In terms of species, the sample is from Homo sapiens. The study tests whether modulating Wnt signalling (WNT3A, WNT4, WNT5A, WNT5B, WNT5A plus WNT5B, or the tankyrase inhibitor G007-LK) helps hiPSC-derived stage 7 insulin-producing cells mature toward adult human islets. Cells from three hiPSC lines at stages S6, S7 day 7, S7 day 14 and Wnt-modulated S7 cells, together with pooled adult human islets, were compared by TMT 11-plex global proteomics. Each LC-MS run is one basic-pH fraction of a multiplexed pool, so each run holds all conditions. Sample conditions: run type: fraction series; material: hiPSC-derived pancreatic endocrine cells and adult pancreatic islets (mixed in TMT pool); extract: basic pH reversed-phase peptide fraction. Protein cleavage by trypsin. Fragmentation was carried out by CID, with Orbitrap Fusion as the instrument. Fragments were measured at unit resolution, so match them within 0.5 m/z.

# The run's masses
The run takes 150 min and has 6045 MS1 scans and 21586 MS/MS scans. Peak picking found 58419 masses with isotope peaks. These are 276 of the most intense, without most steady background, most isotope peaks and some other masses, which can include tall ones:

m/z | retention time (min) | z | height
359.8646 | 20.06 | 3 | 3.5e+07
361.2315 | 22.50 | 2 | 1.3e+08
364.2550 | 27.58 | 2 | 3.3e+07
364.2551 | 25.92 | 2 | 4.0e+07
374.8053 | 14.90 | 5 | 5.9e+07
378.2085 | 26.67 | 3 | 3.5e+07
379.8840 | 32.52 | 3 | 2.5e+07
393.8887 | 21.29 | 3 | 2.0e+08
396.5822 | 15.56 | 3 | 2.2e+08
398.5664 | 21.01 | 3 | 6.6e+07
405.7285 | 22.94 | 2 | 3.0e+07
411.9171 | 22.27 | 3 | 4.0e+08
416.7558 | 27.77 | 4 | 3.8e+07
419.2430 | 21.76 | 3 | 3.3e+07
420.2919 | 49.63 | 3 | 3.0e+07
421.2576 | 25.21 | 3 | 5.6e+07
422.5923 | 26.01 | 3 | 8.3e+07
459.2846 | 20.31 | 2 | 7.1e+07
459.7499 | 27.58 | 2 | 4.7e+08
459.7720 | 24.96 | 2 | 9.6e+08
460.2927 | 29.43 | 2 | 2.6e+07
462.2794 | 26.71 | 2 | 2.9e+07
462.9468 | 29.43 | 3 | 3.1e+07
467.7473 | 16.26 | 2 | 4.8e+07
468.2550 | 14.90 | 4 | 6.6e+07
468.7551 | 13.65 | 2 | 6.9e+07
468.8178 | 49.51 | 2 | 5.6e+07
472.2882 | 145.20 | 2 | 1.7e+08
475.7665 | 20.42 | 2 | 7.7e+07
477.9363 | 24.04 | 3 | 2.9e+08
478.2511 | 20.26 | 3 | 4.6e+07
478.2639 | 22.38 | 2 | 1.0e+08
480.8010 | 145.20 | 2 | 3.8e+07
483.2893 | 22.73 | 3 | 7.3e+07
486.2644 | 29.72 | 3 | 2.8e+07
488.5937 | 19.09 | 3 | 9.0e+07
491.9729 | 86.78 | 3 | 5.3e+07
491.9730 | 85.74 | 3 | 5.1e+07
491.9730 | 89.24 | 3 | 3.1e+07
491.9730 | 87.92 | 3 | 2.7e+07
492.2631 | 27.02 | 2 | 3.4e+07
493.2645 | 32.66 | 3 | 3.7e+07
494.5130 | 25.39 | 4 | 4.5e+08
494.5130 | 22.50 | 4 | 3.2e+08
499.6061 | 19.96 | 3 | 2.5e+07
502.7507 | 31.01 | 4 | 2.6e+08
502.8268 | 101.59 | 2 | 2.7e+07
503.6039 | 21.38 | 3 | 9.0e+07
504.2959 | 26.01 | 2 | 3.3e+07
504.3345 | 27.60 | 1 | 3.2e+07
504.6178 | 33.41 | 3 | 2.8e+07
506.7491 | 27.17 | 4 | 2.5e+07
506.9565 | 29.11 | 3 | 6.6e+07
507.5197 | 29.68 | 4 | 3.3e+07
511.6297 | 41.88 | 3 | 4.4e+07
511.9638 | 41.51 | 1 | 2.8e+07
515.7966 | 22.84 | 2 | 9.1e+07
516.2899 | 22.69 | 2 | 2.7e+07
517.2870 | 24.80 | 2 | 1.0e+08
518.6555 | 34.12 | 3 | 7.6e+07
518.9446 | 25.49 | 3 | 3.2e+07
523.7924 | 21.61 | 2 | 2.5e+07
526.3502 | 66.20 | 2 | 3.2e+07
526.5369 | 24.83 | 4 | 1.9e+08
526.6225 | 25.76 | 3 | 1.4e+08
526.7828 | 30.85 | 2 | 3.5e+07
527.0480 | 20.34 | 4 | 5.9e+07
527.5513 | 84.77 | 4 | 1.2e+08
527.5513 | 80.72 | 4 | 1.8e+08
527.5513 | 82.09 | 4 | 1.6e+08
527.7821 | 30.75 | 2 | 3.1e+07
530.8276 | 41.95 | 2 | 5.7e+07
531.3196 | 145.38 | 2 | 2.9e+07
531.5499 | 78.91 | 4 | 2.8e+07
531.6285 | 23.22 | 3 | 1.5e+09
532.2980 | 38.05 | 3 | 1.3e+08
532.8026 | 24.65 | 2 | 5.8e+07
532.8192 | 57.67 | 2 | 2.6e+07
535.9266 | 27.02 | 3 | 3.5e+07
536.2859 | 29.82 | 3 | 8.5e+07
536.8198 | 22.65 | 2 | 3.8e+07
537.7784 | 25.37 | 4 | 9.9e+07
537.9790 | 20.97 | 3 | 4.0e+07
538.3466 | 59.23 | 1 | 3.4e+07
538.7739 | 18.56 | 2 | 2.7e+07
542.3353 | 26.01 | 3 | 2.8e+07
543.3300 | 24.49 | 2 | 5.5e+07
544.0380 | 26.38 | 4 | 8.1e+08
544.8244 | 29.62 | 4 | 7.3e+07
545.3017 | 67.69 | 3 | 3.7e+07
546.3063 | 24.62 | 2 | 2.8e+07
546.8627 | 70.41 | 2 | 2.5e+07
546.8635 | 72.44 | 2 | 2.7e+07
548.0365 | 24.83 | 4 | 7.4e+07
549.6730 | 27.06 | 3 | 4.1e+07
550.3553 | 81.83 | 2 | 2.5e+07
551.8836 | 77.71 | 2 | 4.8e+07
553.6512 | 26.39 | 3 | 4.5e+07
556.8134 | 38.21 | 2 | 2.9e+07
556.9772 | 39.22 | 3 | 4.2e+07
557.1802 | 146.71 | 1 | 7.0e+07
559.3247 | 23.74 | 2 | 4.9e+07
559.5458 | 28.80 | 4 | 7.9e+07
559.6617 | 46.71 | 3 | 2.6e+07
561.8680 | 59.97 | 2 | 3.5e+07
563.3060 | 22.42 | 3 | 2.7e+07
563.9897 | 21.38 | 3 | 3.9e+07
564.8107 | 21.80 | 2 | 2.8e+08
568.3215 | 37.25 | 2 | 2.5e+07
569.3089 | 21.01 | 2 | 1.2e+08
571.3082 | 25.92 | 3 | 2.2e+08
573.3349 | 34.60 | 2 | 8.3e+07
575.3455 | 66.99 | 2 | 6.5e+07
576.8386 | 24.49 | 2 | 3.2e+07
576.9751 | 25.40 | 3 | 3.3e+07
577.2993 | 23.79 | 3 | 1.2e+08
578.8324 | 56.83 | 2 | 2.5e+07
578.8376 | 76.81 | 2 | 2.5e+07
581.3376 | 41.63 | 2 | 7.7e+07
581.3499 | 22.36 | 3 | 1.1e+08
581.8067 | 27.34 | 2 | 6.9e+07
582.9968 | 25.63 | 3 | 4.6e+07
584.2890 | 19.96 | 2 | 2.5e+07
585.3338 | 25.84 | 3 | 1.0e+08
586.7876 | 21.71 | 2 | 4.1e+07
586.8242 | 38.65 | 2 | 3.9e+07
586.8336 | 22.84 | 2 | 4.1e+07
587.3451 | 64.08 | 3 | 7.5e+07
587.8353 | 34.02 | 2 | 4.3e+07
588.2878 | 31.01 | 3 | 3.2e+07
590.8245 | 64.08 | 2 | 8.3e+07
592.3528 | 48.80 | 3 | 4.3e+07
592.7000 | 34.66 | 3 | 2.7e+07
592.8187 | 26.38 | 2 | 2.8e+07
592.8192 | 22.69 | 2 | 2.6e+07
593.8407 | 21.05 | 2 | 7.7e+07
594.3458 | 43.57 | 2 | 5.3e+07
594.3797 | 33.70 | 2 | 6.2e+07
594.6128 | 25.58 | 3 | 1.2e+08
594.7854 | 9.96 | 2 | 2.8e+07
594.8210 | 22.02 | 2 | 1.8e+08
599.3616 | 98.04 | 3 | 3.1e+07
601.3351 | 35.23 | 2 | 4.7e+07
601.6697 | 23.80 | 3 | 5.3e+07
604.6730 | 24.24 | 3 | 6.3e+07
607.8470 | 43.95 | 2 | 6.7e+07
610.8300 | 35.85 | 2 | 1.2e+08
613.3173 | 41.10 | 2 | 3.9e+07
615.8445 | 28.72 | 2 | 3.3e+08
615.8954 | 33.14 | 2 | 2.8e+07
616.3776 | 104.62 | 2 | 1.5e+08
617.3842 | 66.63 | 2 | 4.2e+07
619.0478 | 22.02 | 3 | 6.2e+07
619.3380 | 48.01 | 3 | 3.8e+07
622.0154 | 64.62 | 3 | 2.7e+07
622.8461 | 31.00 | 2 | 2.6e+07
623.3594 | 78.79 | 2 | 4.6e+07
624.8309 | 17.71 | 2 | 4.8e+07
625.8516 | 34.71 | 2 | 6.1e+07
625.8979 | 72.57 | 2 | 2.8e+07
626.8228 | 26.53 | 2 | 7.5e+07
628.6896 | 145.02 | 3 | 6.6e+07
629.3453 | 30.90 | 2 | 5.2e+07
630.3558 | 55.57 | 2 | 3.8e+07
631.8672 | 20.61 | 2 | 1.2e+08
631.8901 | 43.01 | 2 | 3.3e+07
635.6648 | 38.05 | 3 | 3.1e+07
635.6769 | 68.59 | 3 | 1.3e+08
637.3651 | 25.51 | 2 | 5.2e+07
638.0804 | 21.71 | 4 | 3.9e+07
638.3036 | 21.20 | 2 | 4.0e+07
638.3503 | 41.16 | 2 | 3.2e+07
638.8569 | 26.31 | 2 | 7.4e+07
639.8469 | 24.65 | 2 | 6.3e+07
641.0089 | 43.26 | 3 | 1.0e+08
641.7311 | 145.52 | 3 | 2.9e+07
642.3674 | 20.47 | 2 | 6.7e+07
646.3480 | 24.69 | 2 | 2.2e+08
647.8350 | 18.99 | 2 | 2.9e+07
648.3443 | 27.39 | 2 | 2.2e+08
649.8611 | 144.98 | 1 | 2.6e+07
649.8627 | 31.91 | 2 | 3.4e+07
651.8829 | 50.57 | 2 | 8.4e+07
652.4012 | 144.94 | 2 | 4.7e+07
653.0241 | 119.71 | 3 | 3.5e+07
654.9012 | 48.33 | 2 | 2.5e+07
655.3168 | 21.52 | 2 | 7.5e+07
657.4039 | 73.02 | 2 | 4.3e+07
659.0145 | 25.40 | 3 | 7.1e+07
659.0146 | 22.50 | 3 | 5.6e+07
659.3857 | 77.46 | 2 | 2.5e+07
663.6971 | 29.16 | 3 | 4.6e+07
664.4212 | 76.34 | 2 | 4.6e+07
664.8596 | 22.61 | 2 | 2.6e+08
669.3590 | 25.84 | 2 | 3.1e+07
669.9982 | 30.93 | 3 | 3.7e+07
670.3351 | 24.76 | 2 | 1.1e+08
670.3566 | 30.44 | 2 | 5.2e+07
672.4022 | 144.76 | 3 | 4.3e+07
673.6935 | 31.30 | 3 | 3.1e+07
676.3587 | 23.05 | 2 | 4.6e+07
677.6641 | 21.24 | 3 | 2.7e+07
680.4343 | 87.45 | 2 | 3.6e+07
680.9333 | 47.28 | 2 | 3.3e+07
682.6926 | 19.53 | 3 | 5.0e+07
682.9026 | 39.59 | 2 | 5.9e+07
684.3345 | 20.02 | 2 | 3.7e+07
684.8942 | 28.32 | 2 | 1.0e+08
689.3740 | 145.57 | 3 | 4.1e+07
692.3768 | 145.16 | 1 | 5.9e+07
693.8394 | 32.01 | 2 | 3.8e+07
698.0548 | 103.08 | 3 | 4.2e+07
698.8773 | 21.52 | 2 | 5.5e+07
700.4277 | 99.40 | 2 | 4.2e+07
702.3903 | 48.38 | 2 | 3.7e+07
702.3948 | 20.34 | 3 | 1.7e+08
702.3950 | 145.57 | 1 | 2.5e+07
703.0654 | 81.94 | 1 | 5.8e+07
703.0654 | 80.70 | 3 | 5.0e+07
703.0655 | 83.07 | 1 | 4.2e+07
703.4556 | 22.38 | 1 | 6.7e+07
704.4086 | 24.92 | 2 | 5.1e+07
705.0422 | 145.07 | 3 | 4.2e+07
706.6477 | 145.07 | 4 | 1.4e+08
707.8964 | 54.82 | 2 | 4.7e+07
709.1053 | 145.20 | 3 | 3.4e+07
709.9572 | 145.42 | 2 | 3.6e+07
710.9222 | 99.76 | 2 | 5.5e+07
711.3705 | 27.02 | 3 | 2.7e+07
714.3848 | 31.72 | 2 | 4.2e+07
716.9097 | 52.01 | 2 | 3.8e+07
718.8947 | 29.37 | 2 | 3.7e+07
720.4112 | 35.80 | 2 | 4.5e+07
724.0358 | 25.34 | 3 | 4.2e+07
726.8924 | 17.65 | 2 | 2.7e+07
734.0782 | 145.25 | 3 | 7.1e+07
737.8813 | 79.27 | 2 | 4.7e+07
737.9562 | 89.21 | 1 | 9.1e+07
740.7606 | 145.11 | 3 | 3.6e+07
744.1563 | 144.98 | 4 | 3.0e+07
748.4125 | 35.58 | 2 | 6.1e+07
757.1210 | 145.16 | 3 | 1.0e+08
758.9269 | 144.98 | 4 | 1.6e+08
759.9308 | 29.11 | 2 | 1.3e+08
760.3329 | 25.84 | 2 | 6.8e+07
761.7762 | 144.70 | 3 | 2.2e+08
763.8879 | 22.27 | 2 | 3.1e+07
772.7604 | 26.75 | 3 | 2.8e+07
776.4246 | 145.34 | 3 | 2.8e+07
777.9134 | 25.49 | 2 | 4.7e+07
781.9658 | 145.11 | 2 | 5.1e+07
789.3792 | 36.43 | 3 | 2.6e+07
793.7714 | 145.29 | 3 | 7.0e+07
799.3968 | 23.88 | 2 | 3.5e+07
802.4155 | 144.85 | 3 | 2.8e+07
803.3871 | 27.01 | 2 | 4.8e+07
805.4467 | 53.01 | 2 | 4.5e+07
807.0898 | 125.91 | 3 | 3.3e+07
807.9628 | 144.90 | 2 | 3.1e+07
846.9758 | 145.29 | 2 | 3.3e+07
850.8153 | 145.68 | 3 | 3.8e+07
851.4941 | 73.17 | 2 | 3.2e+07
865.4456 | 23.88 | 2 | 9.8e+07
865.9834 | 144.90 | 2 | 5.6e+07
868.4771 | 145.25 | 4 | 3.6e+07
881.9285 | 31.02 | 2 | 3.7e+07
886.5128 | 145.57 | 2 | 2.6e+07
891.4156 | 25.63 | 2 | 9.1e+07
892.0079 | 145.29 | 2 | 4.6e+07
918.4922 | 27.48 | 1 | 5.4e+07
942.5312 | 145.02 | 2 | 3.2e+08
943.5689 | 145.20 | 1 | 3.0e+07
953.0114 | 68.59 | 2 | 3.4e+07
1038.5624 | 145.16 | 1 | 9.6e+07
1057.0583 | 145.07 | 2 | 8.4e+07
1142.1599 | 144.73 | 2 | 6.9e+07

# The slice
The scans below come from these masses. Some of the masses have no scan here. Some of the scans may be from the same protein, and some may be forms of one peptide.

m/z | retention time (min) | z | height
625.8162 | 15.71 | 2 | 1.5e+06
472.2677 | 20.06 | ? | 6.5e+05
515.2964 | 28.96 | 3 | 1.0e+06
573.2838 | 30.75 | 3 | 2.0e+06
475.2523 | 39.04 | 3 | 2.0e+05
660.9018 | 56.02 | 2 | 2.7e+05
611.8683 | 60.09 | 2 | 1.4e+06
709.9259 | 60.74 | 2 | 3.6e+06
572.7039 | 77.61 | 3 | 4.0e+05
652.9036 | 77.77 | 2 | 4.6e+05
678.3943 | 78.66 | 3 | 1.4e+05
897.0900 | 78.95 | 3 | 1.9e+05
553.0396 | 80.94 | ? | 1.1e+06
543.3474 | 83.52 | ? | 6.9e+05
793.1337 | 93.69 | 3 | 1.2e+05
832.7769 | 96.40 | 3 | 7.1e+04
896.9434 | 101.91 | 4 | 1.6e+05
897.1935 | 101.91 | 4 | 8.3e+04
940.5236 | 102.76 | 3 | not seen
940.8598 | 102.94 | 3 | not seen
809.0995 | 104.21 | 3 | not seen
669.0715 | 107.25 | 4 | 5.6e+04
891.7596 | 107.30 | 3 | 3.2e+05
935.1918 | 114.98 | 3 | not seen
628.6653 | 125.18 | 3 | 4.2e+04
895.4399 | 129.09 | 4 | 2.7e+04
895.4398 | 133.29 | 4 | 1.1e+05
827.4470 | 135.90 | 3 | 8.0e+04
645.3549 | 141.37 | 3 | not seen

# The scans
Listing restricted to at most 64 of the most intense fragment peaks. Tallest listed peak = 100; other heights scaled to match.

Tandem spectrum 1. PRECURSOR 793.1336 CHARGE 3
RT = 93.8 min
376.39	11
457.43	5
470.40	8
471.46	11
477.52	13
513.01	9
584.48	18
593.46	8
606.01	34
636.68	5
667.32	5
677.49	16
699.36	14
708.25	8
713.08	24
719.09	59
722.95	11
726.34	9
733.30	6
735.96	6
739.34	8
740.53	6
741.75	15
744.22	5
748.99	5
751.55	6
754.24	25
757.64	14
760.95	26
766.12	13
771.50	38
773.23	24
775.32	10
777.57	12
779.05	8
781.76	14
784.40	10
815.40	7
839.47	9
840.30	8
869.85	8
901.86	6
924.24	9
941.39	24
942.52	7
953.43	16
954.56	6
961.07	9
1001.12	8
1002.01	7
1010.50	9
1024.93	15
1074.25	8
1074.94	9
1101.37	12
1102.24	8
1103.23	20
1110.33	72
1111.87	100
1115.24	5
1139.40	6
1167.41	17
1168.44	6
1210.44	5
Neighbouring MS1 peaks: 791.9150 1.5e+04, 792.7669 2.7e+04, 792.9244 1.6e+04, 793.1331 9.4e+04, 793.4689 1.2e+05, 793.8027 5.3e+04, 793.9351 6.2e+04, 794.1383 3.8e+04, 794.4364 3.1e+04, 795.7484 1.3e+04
Explained peaks: y1 376.39; b6^2 471.46; y5^2 513.01; b8^2 584.48; y6^2 606.01; b9^2 677.49; b4 699.36; b10^2 713.08; y8^2 719.09; y2 733.30; a5 784.40; b6 941.39; b6+i 942.52; y4 953.43; y4+i 954.56; y12^2 961.07; b8 1167.41; b8+i 1168.44; y6 1210.44
Peptide matches:
1. (+229.16)-ARLEIEPEWAYGK(+229.16)K(+229.16) (0.99)
From: Peptidyl-prolyl cis-trans isomerase FKBP3 (FKBP3, Q00688)

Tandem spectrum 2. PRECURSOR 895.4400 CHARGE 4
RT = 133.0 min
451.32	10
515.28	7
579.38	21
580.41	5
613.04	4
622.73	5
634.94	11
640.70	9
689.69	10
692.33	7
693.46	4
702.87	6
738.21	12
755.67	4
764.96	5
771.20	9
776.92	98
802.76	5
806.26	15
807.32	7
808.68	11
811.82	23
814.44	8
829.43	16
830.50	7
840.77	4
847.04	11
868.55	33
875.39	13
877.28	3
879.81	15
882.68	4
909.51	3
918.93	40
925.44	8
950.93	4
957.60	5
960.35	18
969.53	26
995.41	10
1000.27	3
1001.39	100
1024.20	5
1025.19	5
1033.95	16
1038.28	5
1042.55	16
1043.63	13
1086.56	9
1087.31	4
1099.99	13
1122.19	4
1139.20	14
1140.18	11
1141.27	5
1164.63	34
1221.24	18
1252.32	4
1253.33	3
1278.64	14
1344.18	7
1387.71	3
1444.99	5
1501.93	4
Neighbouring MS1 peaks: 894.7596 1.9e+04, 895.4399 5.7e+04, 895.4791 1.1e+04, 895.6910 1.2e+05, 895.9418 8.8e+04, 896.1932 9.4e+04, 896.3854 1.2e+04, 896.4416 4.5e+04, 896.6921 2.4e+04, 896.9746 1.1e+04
Explained peaks: y4 579.38; y4+i 580.41; y5 692.33; y5+i 693.46; b9^2 738.21; y6 806.26; y6+i 807.32; b10^2 811.82; b3 829.43; b3+i 830.50; y7-H2O 875.39; b12^2 918.93; y8 1024.20; b14-NH3^2 or b14-H2O^2 1033.95; b14^2 1042.55; b15^2 1099.99; y9 1139.20; y9+i 1140.18; y10 1252.32; y10+i 1253.33; b18^2 1278.64
Peptide matches:
1. (+229.16)-LK(+229.16)EAQNTC(+57.02)AM(+15.99)LTTFNEIDMSNIQEM(+15.99)R (0.98)
From: Dihydrolipoyllysine-residue succinyltransferase component of 2-oxoglutarate dehydrogenase complex, mitochondrial (DLST, P36957)

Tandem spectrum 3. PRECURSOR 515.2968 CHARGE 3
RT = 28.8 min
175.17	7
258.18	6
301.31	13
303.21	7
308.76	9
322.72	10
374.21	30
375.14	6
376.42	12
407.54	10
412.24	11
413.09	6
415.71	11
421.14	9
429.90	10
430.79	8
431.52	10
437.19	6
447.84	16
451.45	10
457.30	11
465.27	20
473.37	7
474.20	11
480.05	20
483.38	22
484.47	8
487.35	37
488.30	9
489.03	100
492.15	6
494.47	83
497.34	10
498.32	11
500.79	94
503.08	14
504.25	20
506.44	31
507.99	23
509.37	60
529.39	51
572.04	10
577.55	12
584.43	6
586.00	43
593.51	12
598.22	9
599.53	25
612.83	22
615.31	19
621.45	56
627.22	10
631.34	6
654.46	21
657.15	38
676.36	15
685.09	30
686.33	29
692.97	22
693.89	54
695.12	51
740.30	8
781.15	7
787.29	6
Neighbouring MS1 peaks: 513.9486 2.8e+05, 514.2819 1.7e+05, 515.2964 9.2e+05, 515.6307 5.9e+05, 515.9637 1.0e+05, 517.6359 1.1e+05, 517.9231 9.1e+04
Explained peaks: y1 175.17; b2^2 258.18; y3 303.21; b3^2 322.72; y4 374.21; y4+i 375.14; b5^2 429.90; b6^2 465.27; y5 487.35; y5+i 488.30; b2-H2O 497.34; b2-NH3 498.32; prec-H2O^3 509.37; b7^2 529.39; y11-H2O^2 584.43; b8^2 586.00; y11^2 593.51; y6 615.31; b9^2 621.45; b3-NH3 627.22; b10^2 657.15; b4-NH3 740.30; y8 787.29
Peptide matches:
1. (+229.16)-ERELTAQIAAGR (0.99)
From: ATP-binding cassette sub-family F member 3 (ABCF3, Q9NUQ8)

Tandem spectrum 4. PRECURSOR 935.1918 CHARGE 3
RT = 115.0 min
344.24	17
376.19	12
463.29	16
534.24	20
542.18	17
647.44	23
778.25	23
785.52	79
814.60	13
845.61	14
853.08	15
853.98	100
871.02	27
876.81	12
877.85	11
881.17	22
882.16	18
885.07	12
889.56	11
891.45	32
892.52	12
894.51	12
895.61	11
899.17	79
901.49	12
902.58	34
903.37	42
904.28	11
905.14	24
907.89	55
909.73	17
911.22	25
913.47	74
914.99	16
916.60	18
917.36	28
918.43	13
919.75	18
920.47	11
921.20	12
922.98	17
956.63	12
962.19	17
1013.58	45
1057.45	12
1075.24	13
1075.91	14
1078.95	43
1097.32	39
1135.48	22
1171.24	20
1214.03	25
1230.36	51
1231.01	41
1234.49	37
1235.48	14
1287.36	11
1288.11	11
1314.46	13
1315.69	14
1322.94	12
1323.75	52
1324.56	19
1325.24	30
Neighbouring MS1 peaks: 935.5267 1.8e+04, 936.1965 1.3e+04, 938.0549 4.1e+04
Explained peaks: y1 376.19; y2 463.29; y3 534.24; y4 647.44; y5 778.25; b10^2 785.52; y12^2 853.98; b12^2 871.02; b6 881.17; y6 891.45; y6+i 892.52; y13^2 911.22; b13^2 921.20; y14^2 or y7 962.19; b15^2 1013.58; y16^2 1075.91; b16^2 1078.95; b8 1097.32; b17^2 1135.48; b18^2 1171.24; y19^2 1230.36; y10 1234.49; y10+i 1235.48
Peptide matches:
1. (+229.16)-NPNVNLTDK(+229.16)DGNTALMIASK(+229.16) (0.99)
From: Kinase D-interacting substrate of 220 kDa (KIDINS220, Q9ULH0)

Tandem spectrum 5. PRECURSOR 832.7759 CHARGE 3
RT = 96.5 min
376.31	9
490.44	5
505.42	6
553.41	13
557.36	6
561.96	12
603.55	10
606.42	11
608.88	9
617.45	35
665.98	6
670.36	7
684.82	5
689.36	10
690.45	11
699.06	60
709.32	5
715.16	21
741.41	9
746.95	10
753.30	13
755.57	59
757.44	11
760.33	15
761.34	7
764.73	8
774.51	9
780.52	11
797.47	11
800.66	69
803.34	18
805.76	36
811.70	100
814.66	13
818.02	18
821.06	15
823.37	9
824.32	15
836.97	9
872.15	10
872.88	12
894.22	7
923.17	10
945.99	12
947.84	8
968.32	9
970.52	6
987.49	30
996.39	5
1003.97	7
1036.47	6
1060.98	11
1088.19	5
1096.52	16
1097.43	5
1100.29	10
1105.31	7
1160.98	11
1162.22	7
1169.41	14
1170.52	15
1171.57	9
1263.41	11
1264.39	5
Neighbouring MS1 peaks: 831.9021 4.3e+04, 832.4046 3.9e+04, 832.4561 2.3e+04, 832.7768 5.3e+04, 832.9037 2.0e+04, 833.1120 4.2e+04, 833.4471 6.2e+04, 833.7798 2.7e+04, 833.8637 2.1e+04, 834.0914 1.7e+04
Explained peaks: y1 376.31; y2 505.42; b8^2 553.41; b3 557.36; y3 606.42; b9^2 617.45; b4 670.36; b10^2 699.06; y4 753.30; b11^2 755.57; b5 757.44; y10^2 764.73; y5 824.32; b12^2 836.97; b13^2 872.88; b14^2 945.99; b7 968.32; y6 987.49; b15^2 996.39; b16^2 1060.98; y7 1100.29; y8 1263.41; y8+i 1264.39
Peptide matches:
1. (+229.16)-DLVLSPNHQYLYAM(+15.99)TEK(+229.16) (0.99)
From: Plexin-A1 (PLXNA1, Q9UIW2)

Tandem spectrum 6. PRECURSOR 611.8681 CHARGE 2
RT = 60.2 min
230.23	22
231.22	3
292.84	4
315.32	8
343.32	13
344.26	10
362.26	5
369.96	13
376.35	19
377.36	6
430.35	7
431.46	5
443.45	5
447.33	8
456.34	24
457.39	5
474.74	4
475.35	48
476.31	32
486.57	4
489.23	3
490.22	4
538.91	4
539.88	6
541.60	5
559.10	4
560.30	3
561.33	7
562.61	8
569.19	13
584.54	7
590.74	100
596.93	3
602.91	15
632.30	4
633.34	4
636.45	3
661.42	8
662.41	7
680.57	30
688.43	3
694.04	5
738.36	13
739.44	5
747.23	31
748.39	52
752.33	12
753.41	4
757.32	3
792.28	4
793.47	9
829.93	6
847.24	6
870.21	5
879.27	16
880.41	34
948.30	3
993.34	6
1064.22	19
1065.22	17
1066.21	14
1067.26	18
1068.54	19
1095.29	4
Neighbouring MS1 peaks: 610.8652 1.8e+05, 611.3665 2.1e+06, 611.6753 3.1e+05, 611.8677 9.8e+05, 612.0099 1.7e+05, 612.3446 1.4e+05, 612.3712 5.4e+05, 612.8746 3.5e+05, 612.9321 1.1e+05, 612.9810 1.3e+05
Explained peaks: a1 315.32; b1 343.32; y1 376.35; y1+i 377.36; b2 430.35; y2 475.35; prec-H2O^2 602.91; b4 661.42; b5 748.39; y5 793.47; y6 880.41
Peptide matches:
1. (+229.16)-LSC(+57.02)ASVK(+229.16) (0.98)
From: Resistin-like beta (RETNLB, Q9BQ08)

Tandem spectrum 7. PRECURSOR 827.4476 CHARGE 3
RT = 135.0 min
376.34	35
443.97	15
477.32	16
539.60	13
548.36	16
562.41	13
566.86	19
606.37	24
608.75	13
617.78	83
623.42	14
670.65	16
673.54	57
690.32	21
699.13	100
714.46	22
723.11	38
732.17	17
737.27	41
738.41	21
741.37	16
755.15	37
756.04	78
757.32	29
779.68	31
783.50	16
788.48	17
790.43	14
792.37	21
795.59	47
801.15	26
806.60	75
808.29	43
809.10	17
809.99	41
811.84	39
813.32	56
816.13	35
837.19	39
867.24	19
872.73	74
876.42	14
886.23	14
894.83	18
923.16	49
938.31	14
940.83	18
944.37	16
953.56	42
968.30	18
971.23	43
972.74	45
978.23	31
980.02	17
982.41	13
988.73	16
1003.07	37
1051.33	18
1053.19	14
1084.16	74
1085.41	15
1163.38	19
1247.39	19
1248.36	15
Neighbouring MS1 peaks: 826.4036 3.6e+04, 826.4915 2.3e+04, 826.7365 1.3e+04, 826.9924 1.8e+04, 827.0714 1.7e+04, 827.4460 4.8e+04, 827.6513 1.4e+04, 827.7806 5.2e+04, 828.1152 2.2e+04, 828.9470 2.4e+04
Compared with scan 5, the neutral mass is about 15.98 Da lighter. Shared peaks include that scan's b7, b9^2, b10^2, b11^2, b12^2, b13^2, y1 and y3. Moved by the same mass, divided by the ion's charge: scan 5's b14^2 to 938.31, b15^2 to 988.73, b16^2 to 1053.19, y4 to 737.27, y5 to 808.29.
Explained peaks: y1 376.34; y3 606.37; b9^2 617.78; b10^2 699.13; y4 737.27; y4+i 738.41; b11^2 755.15; b5 757.32; y5 808.29; y5+i 809.10; b12^2 837.19; b13^2 872.73; b14^2 938.31; b7 968.30; y6 971.23; b15^2 988.73; b16^2 1053.19; y8 1247.39; y8+i 1248.36
Peptide matches:
1. (+229.16)-DLVLSPNHQYLYAMTEK(+229.16) (0.99)
From: Plexin-A1 (PLXNA1, Q9UIW2)

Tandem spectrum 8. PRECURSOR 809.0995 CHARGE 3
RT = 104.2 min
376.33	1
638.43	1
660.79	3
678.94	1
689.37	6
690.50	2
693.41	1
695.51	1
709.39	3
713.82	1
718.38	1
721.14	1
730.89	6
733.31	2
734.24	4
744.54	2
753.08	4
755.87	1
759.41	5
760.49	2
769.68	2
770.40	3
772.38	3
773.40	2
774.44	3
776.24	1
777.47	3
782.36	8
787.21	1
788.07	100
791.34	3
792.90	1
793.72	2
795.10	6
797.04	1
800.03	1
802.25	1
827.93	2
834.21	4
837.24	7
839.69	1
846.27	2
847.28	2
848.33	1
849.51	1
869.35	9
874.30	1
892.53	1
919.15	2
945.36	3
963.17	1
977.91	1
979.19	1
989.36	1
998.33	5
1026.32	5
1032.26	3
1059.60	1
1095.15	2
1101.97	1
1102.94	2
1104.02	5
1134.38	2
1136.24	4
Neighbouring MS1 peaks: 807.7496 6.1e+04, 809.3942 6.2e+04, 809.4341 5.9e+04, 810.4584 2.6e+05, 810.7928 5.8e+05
Explained peaks: b5 689.37; b5+i 690.50; y5 759.41; y5+i 760.49; b14^2 or y13^2 869.35; b15^2 919.15
Peptide matches:
1. (+229.16)-SSLGDM(+15.99)FSPIRDDAVVNK(+229.16) (0.90)
From: Protein NEDD1 (NEDD1, Q8NHV4)

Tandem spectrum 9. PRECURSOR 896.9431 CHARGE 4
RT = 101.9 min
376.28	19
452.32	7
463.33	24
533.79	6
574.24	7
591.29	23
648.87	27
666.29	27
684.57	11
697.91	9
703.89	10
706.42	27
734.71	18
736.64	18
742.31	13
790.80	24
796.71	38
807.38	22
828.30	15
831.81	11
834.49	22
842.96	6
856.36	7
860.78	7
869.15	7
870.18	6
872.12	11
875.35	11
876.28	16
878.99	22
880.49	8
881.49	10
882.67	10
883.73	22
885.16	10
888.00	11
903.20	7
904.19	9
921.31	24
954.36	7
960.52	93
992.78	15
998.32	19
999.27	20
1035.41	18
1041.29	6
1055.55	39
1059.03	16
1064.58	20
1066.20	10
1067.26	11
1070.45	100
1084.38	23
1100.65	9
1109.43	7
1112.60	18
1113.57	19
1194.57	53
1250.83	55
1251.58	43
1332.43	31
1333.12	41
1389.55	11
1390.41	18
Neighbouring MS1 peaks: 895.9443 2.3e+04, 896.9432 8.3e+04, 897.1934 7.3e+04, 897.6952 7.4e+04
Explained peaks: y1 376.28; y2 463.33; y3-NH3 574.24; y3 591.29; y4 706.42; y5 807.38; y6 921.31; b14^2 999.27; b7-H2O 1035.41; b15^2 1055.55; y14^2 1059.03; y7 1084.38; y15-H2O^2 1100.65; y15^2 1109.43; b17^2 1194.57; b18^2 1250.83; b19^2 1333.12; b20^2 1389.55
Peptide matches:
1. (+229.16)-SVYEDDDNEATGNK(+229.16)IDYIYNTDQSK(+229.16) (0.99)
From: Adhesion G protein-coupled receptor L3 (ADGRL3, Q9HAR2)

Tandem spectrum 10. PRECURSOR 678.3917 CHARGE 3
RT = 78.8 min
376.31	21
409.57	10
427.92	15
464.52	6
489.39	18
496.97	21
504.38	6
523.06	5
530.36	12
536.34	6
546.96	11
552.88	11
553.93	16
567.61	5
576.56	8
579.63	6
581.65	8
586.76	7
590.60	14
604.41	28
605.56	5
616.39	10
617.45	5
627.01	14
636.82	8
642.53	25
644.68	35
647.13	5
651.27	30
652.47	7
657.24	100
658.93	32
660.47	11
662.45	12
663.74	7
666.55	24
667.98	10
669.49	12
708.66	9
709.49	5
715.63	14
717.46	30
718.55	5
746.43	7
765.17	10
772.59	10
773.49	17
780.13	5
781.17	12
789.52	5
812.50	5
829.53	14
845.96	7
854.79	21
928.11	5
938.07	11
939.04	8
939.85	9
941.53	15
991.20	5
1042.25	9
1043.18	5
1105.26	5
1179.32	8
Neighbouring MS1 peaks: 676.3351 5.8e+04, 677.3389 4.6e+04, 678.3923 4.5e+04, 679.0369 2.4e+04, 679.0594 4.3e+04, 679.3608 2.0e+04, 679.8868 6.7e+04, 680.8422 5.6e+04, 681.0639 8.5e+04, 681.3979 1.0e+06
Explained peaks: y1 376.31; y5^2 427.92; y2 489.39; y7^2 546.96; b8^2 590.60; y3 604.41; y3+i 605.56; b3 616.39; b3+i 617.45; b9^2 658.93; b10^2 715.63; y4 717.46; y4+i 718.55; y11^2 789.52; b5 812.50; b12^2 829.53; y12^2 845.96; b6 941.53
Peptide matches:
1. (+229.16)-LLC(+57.02)PVETHHIDIK(+229.16) (0.99)
From: von Willebrand factor A domain-containing protein 8 (VWA8, A3KMH1)

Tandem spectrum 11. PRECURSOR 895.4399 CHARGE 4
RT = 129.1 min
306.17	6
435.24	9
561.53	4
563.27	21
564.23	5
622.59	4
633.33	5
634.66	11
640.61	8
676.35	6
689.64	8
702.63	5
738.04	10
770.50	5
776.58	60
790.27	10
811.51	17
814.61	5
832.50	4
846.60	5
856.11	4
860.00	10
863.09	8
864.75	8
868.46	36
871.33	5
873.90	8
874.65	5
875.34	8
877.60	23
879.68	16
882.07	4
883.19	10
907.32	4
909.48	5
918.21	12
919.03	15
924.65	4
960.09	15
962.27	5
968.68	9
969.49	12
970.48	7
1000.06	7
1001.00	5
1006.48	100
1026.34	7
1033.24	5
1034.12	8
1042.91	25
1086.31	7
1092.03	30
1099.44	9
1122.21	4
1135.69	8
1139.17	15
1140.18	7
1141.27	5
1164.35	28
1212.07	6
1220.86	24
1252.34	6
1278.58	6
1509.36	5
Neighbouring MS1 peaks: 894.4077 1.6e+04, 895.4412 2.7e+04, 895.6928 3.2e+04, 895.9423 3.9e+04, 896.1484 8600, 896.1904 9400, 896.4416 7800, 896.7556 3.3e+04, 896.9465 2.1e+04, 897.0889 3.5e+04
Explained peaks: y2 306.17; y3 435.24; y4 563.27; y4+i 564.23; b7^2 622.59; y5 676.35; b8^2 702.63; b9^2 738.04; y6 790.27; b3-H2O or b10^2 811.51; b11^2 868.46; y7 877.60; b13-H2O^2 960.09; b13^2 969.49; b14^2 1042.91; b15^2 1099.44; b16^2 1164.35; b17^2 1220.86
Peptide matches:
1. (+229.16)-LK(+229.16)EAQNTC(+57.02)AM(+15.99)LTTFNEIDM(+15.99)SNIQEMR (0.99)
From: Dihydrolipoyllysine-residue succinyltransferase component of 2-oxoglutarate dehydrogenase complex, mitochondrial (DLST, P36957)

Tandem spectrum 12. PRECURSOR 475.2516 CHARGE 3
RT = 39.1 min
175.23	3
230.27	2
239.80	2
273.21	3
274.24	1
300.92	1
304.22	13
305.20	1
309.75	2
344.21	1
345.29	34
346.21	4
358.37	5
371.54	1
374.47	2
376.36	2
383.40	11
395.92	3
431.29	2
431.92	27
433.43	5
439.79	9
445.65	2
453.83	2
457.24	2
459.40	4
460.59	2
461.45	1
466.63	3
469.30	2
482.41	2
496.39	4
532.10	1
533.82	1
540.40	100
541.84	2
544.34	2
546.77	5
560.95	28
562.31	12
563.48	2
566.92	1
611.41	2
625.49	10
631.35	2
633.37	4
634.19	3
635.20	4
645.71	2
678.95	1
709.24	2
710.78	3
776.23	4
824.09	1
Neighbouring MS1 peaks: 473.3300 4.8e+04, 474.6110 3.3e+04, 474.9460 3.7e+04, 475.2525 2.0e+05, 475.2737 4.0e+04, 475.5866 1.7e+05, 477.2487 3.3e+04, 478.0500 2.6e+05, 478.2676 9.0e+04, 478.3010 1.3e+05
Explained peaks: y1 175.23; y2 304.22; b1 345.29; b4^2 358.37; y3 433.43; b5^2 439.79; b6^2 496.39; y8^2 540.40; b7^2 560.95; b8^2 625.49
Peptide matches:
1. (+229.16)-DVRDYLEER (0.99)
From: Selenocysteine lyase (SCLY, Q96I15)

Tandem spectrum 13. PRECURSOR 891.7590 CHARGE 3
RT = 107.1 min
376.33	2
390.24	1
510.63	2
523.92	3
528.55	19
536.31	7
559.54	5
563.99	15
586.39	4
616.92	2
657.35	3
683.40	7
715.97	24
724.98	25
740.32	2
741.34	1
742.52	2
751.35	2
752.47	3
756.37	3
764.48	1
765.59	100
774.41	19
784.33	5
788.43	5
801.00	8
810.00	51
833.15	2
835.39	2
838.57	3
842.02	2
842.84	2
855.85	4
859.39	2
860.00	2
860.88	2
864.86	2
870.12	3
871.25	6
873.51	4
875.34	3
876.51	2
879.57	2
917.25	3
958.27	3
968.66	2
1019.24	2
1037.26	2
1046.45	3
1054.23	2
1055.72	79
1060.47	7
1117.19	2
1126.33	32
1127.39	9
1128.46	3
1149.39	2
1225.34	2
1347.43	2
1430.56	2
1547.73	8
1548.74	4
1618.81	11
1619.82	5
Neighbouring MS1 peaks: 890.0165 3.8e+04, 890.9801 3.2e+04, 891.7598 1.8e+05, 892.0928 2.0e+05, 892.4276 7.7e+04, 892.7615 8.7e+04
Explained peaks: y1 376.33; b1 390.24; y7^2 528.55; y2 536.31; y8^2 563.99; b3 586.39; b4 657.35; y3 683.40; b11-H2O^2 715.97; b11^2 724.98; b12-H2O^2 765.59; b12^2 774.41; y4 784.33; b5 788.43; b13-H2O^2 801.00; b13^2 810.00; y14-H2O^2 870.12; b7 1046.45; y7 1055.72; b18-H2O^2 1060.47; b12 1547.73; b12+i 1548.74; b13 1618.81; b13+i 1619.82
Peptide matches:
1. (+229.16)-C(+57.02)PVAMEEADDTVAPSSTFC(+57.02)K(+229.16) (0.99)
From: Beta-arrestin-1 (ARRB1, P49407)

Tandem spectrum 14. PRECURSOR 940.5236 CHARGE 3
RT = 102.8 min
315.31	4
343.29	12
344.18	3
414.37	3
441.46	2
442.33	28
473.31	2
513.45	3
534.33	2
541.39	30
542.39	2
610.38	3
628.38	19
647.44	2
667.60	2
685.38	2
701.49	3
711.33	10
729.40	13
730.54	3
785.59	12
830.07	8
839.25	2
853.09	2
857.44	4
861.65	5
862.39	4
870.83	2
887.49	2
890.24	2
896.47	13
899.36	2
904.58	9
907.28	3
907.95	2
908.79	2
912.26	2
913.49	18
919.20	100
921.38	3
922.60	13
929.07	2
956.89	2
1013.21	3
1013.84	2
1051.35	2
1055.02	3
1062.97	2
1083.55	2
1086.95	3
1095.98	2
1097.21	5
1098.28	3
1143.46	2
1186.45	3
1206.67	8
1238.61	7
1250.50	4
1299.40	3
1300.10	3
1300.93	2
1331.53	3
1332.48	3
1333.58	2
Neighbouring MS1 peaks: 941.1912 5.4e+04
Against scan 4, this peptide measures about 16.00 Da heavier. The peaks in common include scan 4's b10^2, b15^2, y3 and y4. Moved by the same mass, divided by the ion's charge: scan 4's y13^2 to 919.20, y19^2 to 1238.61.
Explained peaks: y3 534.33; y4 647.44; b10^2 785.59; y13^2 919.20; b15^2 1013.84; y19^2 1238.61
Peptide matches:
1. (+229.16)-NPNVNLTDK(+229.16)DGNTALM(+15.99)IASK(+229.16) (0.99)
From: Kinase D-interacting substrate of 220 kDa (KIDINS220, Q9ULH0)

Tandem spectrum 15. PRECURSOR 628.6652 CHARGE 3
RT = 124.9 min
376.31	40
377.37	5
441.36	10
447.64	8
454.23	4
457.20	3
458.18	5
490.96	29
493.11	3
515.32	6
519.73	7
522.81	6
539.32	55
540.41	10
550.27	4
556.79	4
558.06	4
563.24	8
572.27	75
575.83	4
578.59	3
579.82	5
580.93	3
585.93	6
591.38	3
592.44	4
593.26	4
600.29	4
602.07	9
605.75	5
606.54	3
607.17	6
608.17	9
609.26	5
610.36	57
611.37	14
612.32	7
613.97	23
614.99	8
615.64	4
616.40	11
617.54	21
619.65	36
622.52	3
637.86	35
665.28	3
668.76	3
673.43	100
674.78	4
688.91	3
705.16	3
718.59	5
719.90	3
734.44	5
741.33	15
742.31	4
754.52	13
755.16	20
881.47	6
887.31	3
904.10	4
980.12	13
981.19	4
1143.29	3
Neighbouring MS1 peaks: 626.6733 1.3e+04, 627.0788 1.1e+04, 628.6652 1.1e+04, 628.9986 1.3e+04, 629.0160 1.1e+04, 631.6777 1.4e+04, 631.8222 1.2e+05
Explained peaks: y1 376.31; y1+i 377.37; b6^2 441.36; b7^2 490.96; y2 539.32; y2+i 540.41; b8^2 572.27; y7^2 575.83; y3 610.36; y3+i 611.37; b9^2 637.86; b10^2 673.43; b5 734.44; y4 741.33; y4+i 742.31; b11^2 755.16; b6 881.47
Peptide matches:
1. (+229.16)-GVNSFM(+15.99)VYMAYK(+229.16) (0.99)
From: Dihydropyrimidinase-related protein 3 (DPYSL3, Q14195)

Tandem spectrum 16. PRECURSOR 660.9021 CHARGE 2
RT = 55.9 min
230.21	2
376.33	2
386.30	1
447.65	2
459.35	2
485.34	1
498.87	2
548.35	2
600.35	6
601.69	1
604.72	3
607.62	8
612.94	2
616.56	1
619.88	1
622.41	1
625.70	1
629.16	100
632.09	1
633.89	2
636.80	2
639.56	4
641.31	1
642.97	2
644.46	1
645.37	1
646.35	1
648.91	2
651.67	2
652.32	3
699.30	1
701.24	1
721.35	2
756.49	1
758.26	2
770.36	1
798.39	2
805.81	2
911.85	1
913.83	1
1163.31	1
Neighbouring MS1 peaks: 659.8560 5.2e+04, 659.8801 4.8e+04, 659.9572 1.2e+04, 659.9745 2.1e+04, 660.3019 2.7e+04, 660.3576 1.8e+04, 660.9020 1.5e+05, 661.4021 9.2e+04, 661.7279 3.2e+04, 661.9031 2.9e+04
Explained peaks: b4 600.35; prec-H2O^2 651.67; y4 721.35
Peptide matches:
1. (+229.16)-GVVDVVM(+15.99)K(+229.16) (0.90)
From: Ribosome-releasing factor 2, mitochondrial (GFM2, Q969S9)

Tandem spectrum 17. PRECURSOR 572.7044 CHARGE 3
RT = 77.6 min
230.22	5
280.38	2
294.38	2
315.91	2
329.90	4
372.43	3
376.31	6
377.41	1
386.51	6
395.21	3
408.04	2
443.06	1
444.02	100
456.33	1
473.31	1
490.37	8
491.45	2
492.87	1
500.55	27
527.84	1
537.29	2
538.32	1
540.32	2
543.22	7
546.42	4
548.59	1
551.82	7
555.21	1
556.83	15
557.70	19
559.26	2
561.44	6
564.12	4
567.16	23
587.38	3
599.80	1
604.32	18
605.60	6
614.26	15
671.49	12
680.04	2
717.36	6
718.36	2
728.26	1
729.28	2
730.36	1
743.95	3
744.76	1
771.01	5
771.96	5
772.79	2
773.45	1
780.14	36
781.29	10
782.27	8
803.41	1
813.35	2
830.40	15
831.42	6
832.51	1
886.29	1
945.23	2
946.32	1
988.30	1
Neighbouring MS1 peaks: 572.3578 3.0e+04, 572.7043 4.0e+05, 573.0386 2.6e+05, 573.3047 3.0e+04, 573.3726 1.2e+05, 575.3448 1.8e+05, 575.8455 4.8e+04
Explained peaks: b1^2 294.38; b2^2 329.90; y1 376.31; y1+i 377.41; b3^2 386.51; b4^2 444.02; y2 490.37; y2+i 491.45; b5^2 500.55; y3 604.32; b7^2 614.26; y4 717.36; y4+i 718.36; y5 830.40; y5+i 831.42
Peptide matches:
1. (+229.16)-K(+229.16)ALDLLNNK(+229.16) (0.99)
From: HEAT repeat-containing protein 1 (HEATR1, Q9H583)

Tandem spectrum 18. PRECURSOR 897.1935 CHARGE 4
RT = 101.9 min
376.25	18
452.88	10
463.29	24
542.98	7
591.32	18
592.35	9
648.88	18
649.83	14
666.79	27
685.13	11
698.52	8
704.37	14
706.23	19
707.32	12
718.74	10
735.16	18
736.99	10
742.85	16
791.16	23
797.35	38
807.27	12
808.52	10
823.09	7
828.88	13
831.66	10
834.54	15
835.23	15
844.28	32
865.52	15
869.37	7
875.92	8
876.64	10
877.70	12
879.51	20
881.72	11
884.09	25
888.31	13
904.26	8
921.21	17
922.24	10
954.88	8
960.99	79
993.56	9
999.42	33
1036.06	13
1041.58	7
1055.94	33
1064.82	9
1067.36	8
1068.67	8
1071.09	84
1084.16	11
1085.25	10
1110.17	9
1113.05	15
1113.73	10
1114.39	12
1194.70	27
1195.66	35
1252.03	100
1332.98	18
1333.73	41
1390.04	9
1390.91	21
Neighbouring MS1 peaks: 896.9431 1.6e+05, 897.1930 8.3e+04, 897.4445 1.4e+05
Explained peaks: y1 376.25; y2 463.29; y7^2 542.98; y3 591.32; y3+i 592.35; y4 706.23; y5 807.27; b14^2 999.42; b15^2 1055.94; b16^2 1113.05; b17^2 1194.70
Peptide matches:
1. (+229.16)-SVYEDDDNEATGNK(+229.16)IDYIYNTDQSK(+229.16) at M+1 (0.50)
2. (+229.16)-SVYEDDDNEATGN(+0.98)K(+229.16)IDYIYNTDQSK(+229.16) (0.20)
3. (+229.16)-SVYEDDDN(+0.98)EATGNK(+229.16)IDYIYNTDQSK(+229.16) (0.10)
From: Adhesion G protein-coupled receptor L3 (ADGRL3, Q9HAR2), if the peptide is right

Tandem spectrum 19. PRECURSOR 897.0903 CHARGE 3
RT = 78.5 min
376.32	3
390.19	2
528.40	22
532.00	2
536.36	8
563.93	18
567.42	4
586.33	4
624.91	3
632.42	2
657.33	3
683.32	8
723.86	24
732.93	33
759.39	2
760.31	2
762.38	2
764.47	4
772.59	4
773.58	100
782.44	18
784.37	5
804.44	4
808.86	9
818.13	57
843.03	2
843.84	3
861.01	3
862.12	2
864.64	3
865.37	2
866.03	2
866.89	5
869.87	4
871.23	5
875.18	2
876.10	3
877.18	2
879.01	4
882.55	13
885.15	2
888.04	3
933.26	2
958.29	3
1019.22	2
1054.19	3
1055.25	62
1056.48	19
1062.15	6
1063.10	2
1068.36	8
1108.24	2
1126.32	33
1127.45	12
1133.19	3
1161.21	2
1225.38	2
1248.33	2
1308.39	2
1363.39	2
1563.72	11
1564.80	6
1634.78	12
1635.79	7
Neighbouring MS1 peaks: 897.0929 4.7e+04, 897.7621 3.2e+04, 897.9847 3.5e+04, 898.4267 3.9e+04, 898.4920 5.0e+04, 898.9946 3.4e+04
Compared with scan 13, the neutral mass is about 15.99 Da heavier. The peaks in common include scan 13's b4, y1, y2, y3, y4, y7, y7^2 and y8^2. Moved by the same mass, divided by the ion's charge: scan 13's b5 to 804.44, b11^2 to 732.93, b12 to 1563.72, b12^2 to 782.44, b13 to 1634.78.
Explained peaks: y1 376.32; b1 390.19; y7^2 528.40; y2 536.36; y8^2 563.93; b3 586.33; b4 657.33; y3 683.32; b11-H2O^2 723.86; b11^2 732.93; b12-H2O^2 773.58; b12^2 782.44; y4 784.37; b5 804.44; b13-H2O^2 808.86; b13^2 818.13; y14-H2O^2 869.87; y5 871.23; y14^2 879.01; y6 958.29; y7 1055.25; y8 1126.32; y8+i 1127.45; b12 1563.72; b12+i 1564.80; b13 1634.78; b13+i 1635.79
Peptide matches:
1. (+229.16)-C(+57.02)PVAM(+15.99)EEADDTVAPSSTFC(+57.02)K(+229.16) (0.99)
From: Beta-arrestin-1 (ARRB1, P49407)

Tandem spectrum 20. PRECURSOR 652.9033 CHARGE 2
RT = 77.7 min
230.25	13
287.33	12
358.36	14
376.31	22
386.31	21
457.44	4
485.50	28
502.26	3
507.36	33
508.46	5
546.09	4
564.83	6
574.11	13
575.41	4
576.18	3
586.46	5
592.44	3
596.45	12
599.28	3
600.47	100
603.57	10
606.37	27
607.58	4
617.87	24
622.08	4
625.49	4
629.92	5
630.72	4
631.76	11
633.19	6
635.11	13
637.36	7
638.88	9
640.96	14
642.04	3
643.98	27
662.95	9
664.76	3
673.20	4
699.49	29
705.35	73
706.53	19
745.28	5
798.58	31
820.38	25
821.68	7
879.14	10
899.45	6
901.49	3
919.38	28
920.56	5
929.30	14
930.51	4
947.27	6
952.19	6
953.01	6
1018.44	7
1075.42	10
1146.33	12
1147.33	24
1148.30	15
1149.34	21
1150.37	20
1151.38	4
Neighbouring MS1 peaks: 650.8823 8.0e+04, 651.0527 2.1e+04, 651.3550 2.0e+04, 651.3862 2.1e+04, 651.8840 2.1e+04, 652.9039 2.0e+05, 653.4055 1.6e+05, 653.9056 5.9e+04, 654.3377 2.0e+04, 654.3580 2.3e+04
Explained peaks: b1 287.33; a2 or y1-H2O 358.36; y1 376.31; b2 386.31; a3 457.44; b3 485.50; y2 507.36; y2+i 508.46; b4 600.47; y3 606.37; prec-H2O^2 643.98; b5 699.49; y4 705.35; y4+i 706.53; b6 798.58; y5 820.38; y6 919.38; y6+i 920.56
Peptide matches:
1. (+229.16)-GVVDVVMK(+229.16) (0.99)
From: Ribosome-releasing factor 2, mitochondrial (GFM2, Q969S9)

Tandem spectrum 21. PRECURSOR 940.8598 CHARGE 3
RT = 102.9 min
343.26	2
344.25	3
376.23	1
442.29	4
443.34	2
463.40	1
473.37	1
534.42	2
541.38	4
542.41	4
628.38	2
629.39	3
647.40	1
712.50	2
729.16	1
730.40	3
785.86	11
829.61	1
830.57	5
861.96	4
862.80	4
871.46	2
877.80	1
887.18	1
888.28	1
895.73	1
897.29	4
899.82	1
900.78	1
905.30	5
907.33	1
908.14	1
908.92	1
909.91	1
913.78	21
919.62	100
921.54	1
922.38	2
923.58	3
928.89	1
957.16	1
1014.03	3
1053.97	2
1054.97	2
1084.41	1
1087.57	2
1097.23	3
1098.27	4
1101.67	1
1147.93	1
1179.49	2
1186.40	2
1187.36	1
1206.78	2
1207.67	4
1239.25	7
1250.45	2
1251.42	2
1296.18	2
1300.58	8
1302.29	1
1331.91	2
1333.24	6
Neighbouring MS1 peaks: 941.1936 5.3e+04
Explained peaks: b1 344.25; y4-H2O 629.39; b10^2 785.86; y12^2 861.96; b13-NH3^2 913.78; y13^2 919.62; b15^2 1014.03; y19^2 1239.25
Peptide matches:
1. (+229.16)-NPNVN(+0.98)LTDK(+229.16)DGNTALM(+15.99)IASK(+229.16) (0.30)
2. (+229.16)-NPNVNLTDK(+229.16)DGNTALM(+15.99)IASK(+229.16) at M+1 (0.30)
3. (+229.16)-NPN(+0.98)VNLTDK(+229.16)DGNTALM(+15.99)IASK(+229.16) (0.20)
Either deamidation, or the instrument picked a heavier isotope.
From: Kinase D-interacting substrate of 220 kDa (KIDINS220, Q9ULH0)

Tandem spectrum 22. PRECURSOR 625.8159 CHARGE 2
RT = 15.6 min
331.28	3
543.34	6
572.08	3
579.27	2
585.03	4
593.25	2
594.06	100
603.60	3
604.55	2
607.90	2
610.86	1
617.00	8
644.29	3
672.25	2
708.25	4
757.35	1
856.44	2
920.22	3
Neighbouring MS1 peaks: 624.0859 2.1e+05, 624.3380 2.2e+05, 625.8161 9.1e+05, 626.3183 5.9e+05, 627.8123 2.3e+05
Explained peaks: b1 331.28; b3 543.34; prec-H2O^2 617.00; a4 644.29; b4 672.25; y6 708.25; y8 920.22
Peptide matches:
1. (+229.16)-TPDEIM(+15.99)SGR (0.90)
From: Transcription factor ETV6 (ETV6, P41212)

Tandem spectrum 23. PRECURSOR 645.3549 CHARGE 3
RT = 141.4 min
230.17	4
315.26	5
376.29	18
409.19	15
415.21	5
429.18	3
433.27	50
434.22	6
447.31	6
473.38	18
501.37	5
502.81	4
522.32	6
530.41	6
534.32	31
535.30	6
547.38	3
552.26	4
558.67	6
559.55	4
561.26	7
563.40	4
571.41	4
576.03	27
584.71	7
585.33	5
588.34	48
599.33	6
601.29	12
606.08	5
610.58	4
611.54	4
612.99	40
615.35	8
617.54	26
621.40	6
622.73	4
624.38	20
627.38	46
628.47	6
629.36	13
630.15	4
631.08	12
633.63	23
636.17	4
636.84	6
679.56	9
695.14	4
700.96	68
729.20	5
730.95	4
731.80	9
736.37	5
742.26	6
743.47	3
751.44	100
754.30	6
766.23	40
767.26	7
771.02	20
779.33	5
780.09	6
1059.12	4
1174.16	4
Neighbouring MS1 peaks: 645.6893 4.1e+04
Explained peaks: y1 376.29; y2 433.27; y2+i 434.22; b8^2 530.41; y3 534.32; y3+i 535.30; y9-H2O^2 576.03; y4-H2O 629.36; b4 695.14; b11^2 700.96; b12^2 751.44; b5 766.23; b5+i 767.26; b13-H2O^2 771.02; b13^2 780.09
Peptide matches:
1. (+229.16)-SC(+57.02)SMAPPVDLLTGK(+229.16) (0.99)
From: Hephaestin (HEPH, Q9BQS7)

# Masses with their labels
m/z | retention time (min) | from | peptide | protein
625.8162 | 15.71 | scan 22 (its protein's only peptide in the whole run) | (+229.16)-TPDEIM(+15.99)SGR | ETV6 (rests on one peptide)
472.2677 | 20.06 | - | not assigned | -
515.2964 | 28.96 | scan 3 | (+229.16)-ERELTAQIAAGR | ABCF3
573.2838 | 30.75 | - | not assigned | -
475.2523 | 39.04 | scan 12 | (+229.16)-DVRDYLEER | SCLY
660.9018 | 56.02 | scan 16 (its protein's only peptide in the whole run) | (+229.16)-GVVDVVM(+15.99)K(+229.16) | GFM2 (rests on one peptide)
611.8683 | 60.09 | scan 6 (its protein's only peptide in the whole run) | (+229.16)-LSC(+57.02)ASVK(+229.16) | RETNLB (rests on one peptide)
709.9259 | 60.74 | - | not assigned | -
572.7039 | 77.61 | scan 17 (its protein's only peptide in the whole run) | (+229.16)-K(+229.16)ALDLLNNK(+229.16) | HEATR1 (rests on one peptide)
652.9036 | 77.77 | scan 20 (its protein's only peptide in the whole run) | (+229.16)-GVVDVVMK(+229.16) | GFM2 (rests on one peptide)
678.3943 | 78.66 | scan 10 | (+229.16)-LLC(+57.02)PVETHHIDIK(+229.16) | VWA8
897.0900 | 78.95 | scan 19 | (+229.16)-C(+57.02)PVAM(+15.99)EEADDTVAPSSTFC(+57.02)K(+229.16) | ARRB1
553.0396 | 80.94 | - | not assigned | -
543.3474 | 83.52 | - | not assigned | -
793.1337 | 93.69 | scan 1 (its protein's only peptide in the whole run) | (+229.16)-ARLEIEPEWAYGK(+229.16)K(+229.16) | FKBP3 (rests on one peptide)
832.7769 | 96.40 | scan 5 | (+229.16)-DLVLSPNHQYLYAM(+15.99)TEK(+229.16) | PLXNA1
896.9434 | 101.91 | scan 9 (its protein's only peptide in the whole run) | (+229.16)-SVYEDDDNEATGNK(+229.16)IDYIYNTDQSK(+229.16) | ADGRL3 (rests on one peptide)
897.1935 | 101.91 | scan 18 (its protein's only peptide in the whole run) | (+229.16)-SVYEDDDNEATGNK(+229.16)IDYIYNTDQSK(+229.16) at M+1 (uncertain) | ADGRL3, if the peptide is right (rests on one peptide)
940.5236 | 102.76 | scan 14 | (+229.16)-NPNVNLTDK(+229.16)DGNTALM(+15.99)IASK(+229.16) | KIDINS220
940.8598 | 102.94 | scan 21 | (+229.16)-NPNVN(+0.98)LTDK(+229.16)DGNTALM(+15.99)IASK(+229.16) (uncertain) | KIDINS220
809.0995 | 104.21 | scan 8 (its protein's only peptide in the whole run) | (+229.16)-SSLGDM(+15.99)FSPIRDDAVVNK(+229.16) | NEDD1 (rests on one peptide)
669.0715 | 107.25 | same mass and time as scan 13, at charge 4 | (+229.16)-C(+57.02)PVAMEEADDTVAPSSTFC(+57.02)K(+229.16) | ARRB1
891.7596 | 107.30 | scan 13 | (+229.16)-C(+57.02)PVAMEEADDTVAPSSTFC(+57.02)K(+229.16) | ARRB1
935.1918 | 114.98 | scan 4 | (+229.16)-NPNVNLTDK(+229.16)DGNTALMIASK(+229.16) | KIDINS220
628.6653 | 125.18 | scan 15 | (+229.16)-GVNSFM(+15.99)VYMAYK(+229.16) | DPYSL3
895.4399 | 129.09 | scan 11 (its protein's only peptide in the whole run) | (+229.16)-LK(+229.16)EAQNTC(+57.02)AM(+15.99)LTTFNEIDM(+15.99)SNIQEMR | DLST (rests on one peptide)
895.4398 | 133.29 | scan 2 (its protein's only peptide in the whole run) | (+229.16)-LK(+229.16)EAQNTC(+57.02)AM(+15.99)LTTFNEIDMSNIQEM(+15.99)R | DLST (rests on one peptide)
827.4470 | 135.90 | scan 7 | (+229.16)-DLVLSPNHQYLYAMTEK(+229.16) | PLXNA1
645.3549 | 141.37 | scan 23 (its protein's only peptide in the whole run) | (+229.16)-SC(+57.02)SMAPPVDLLTGK(+229.16) | HEPH (rests on one peptide)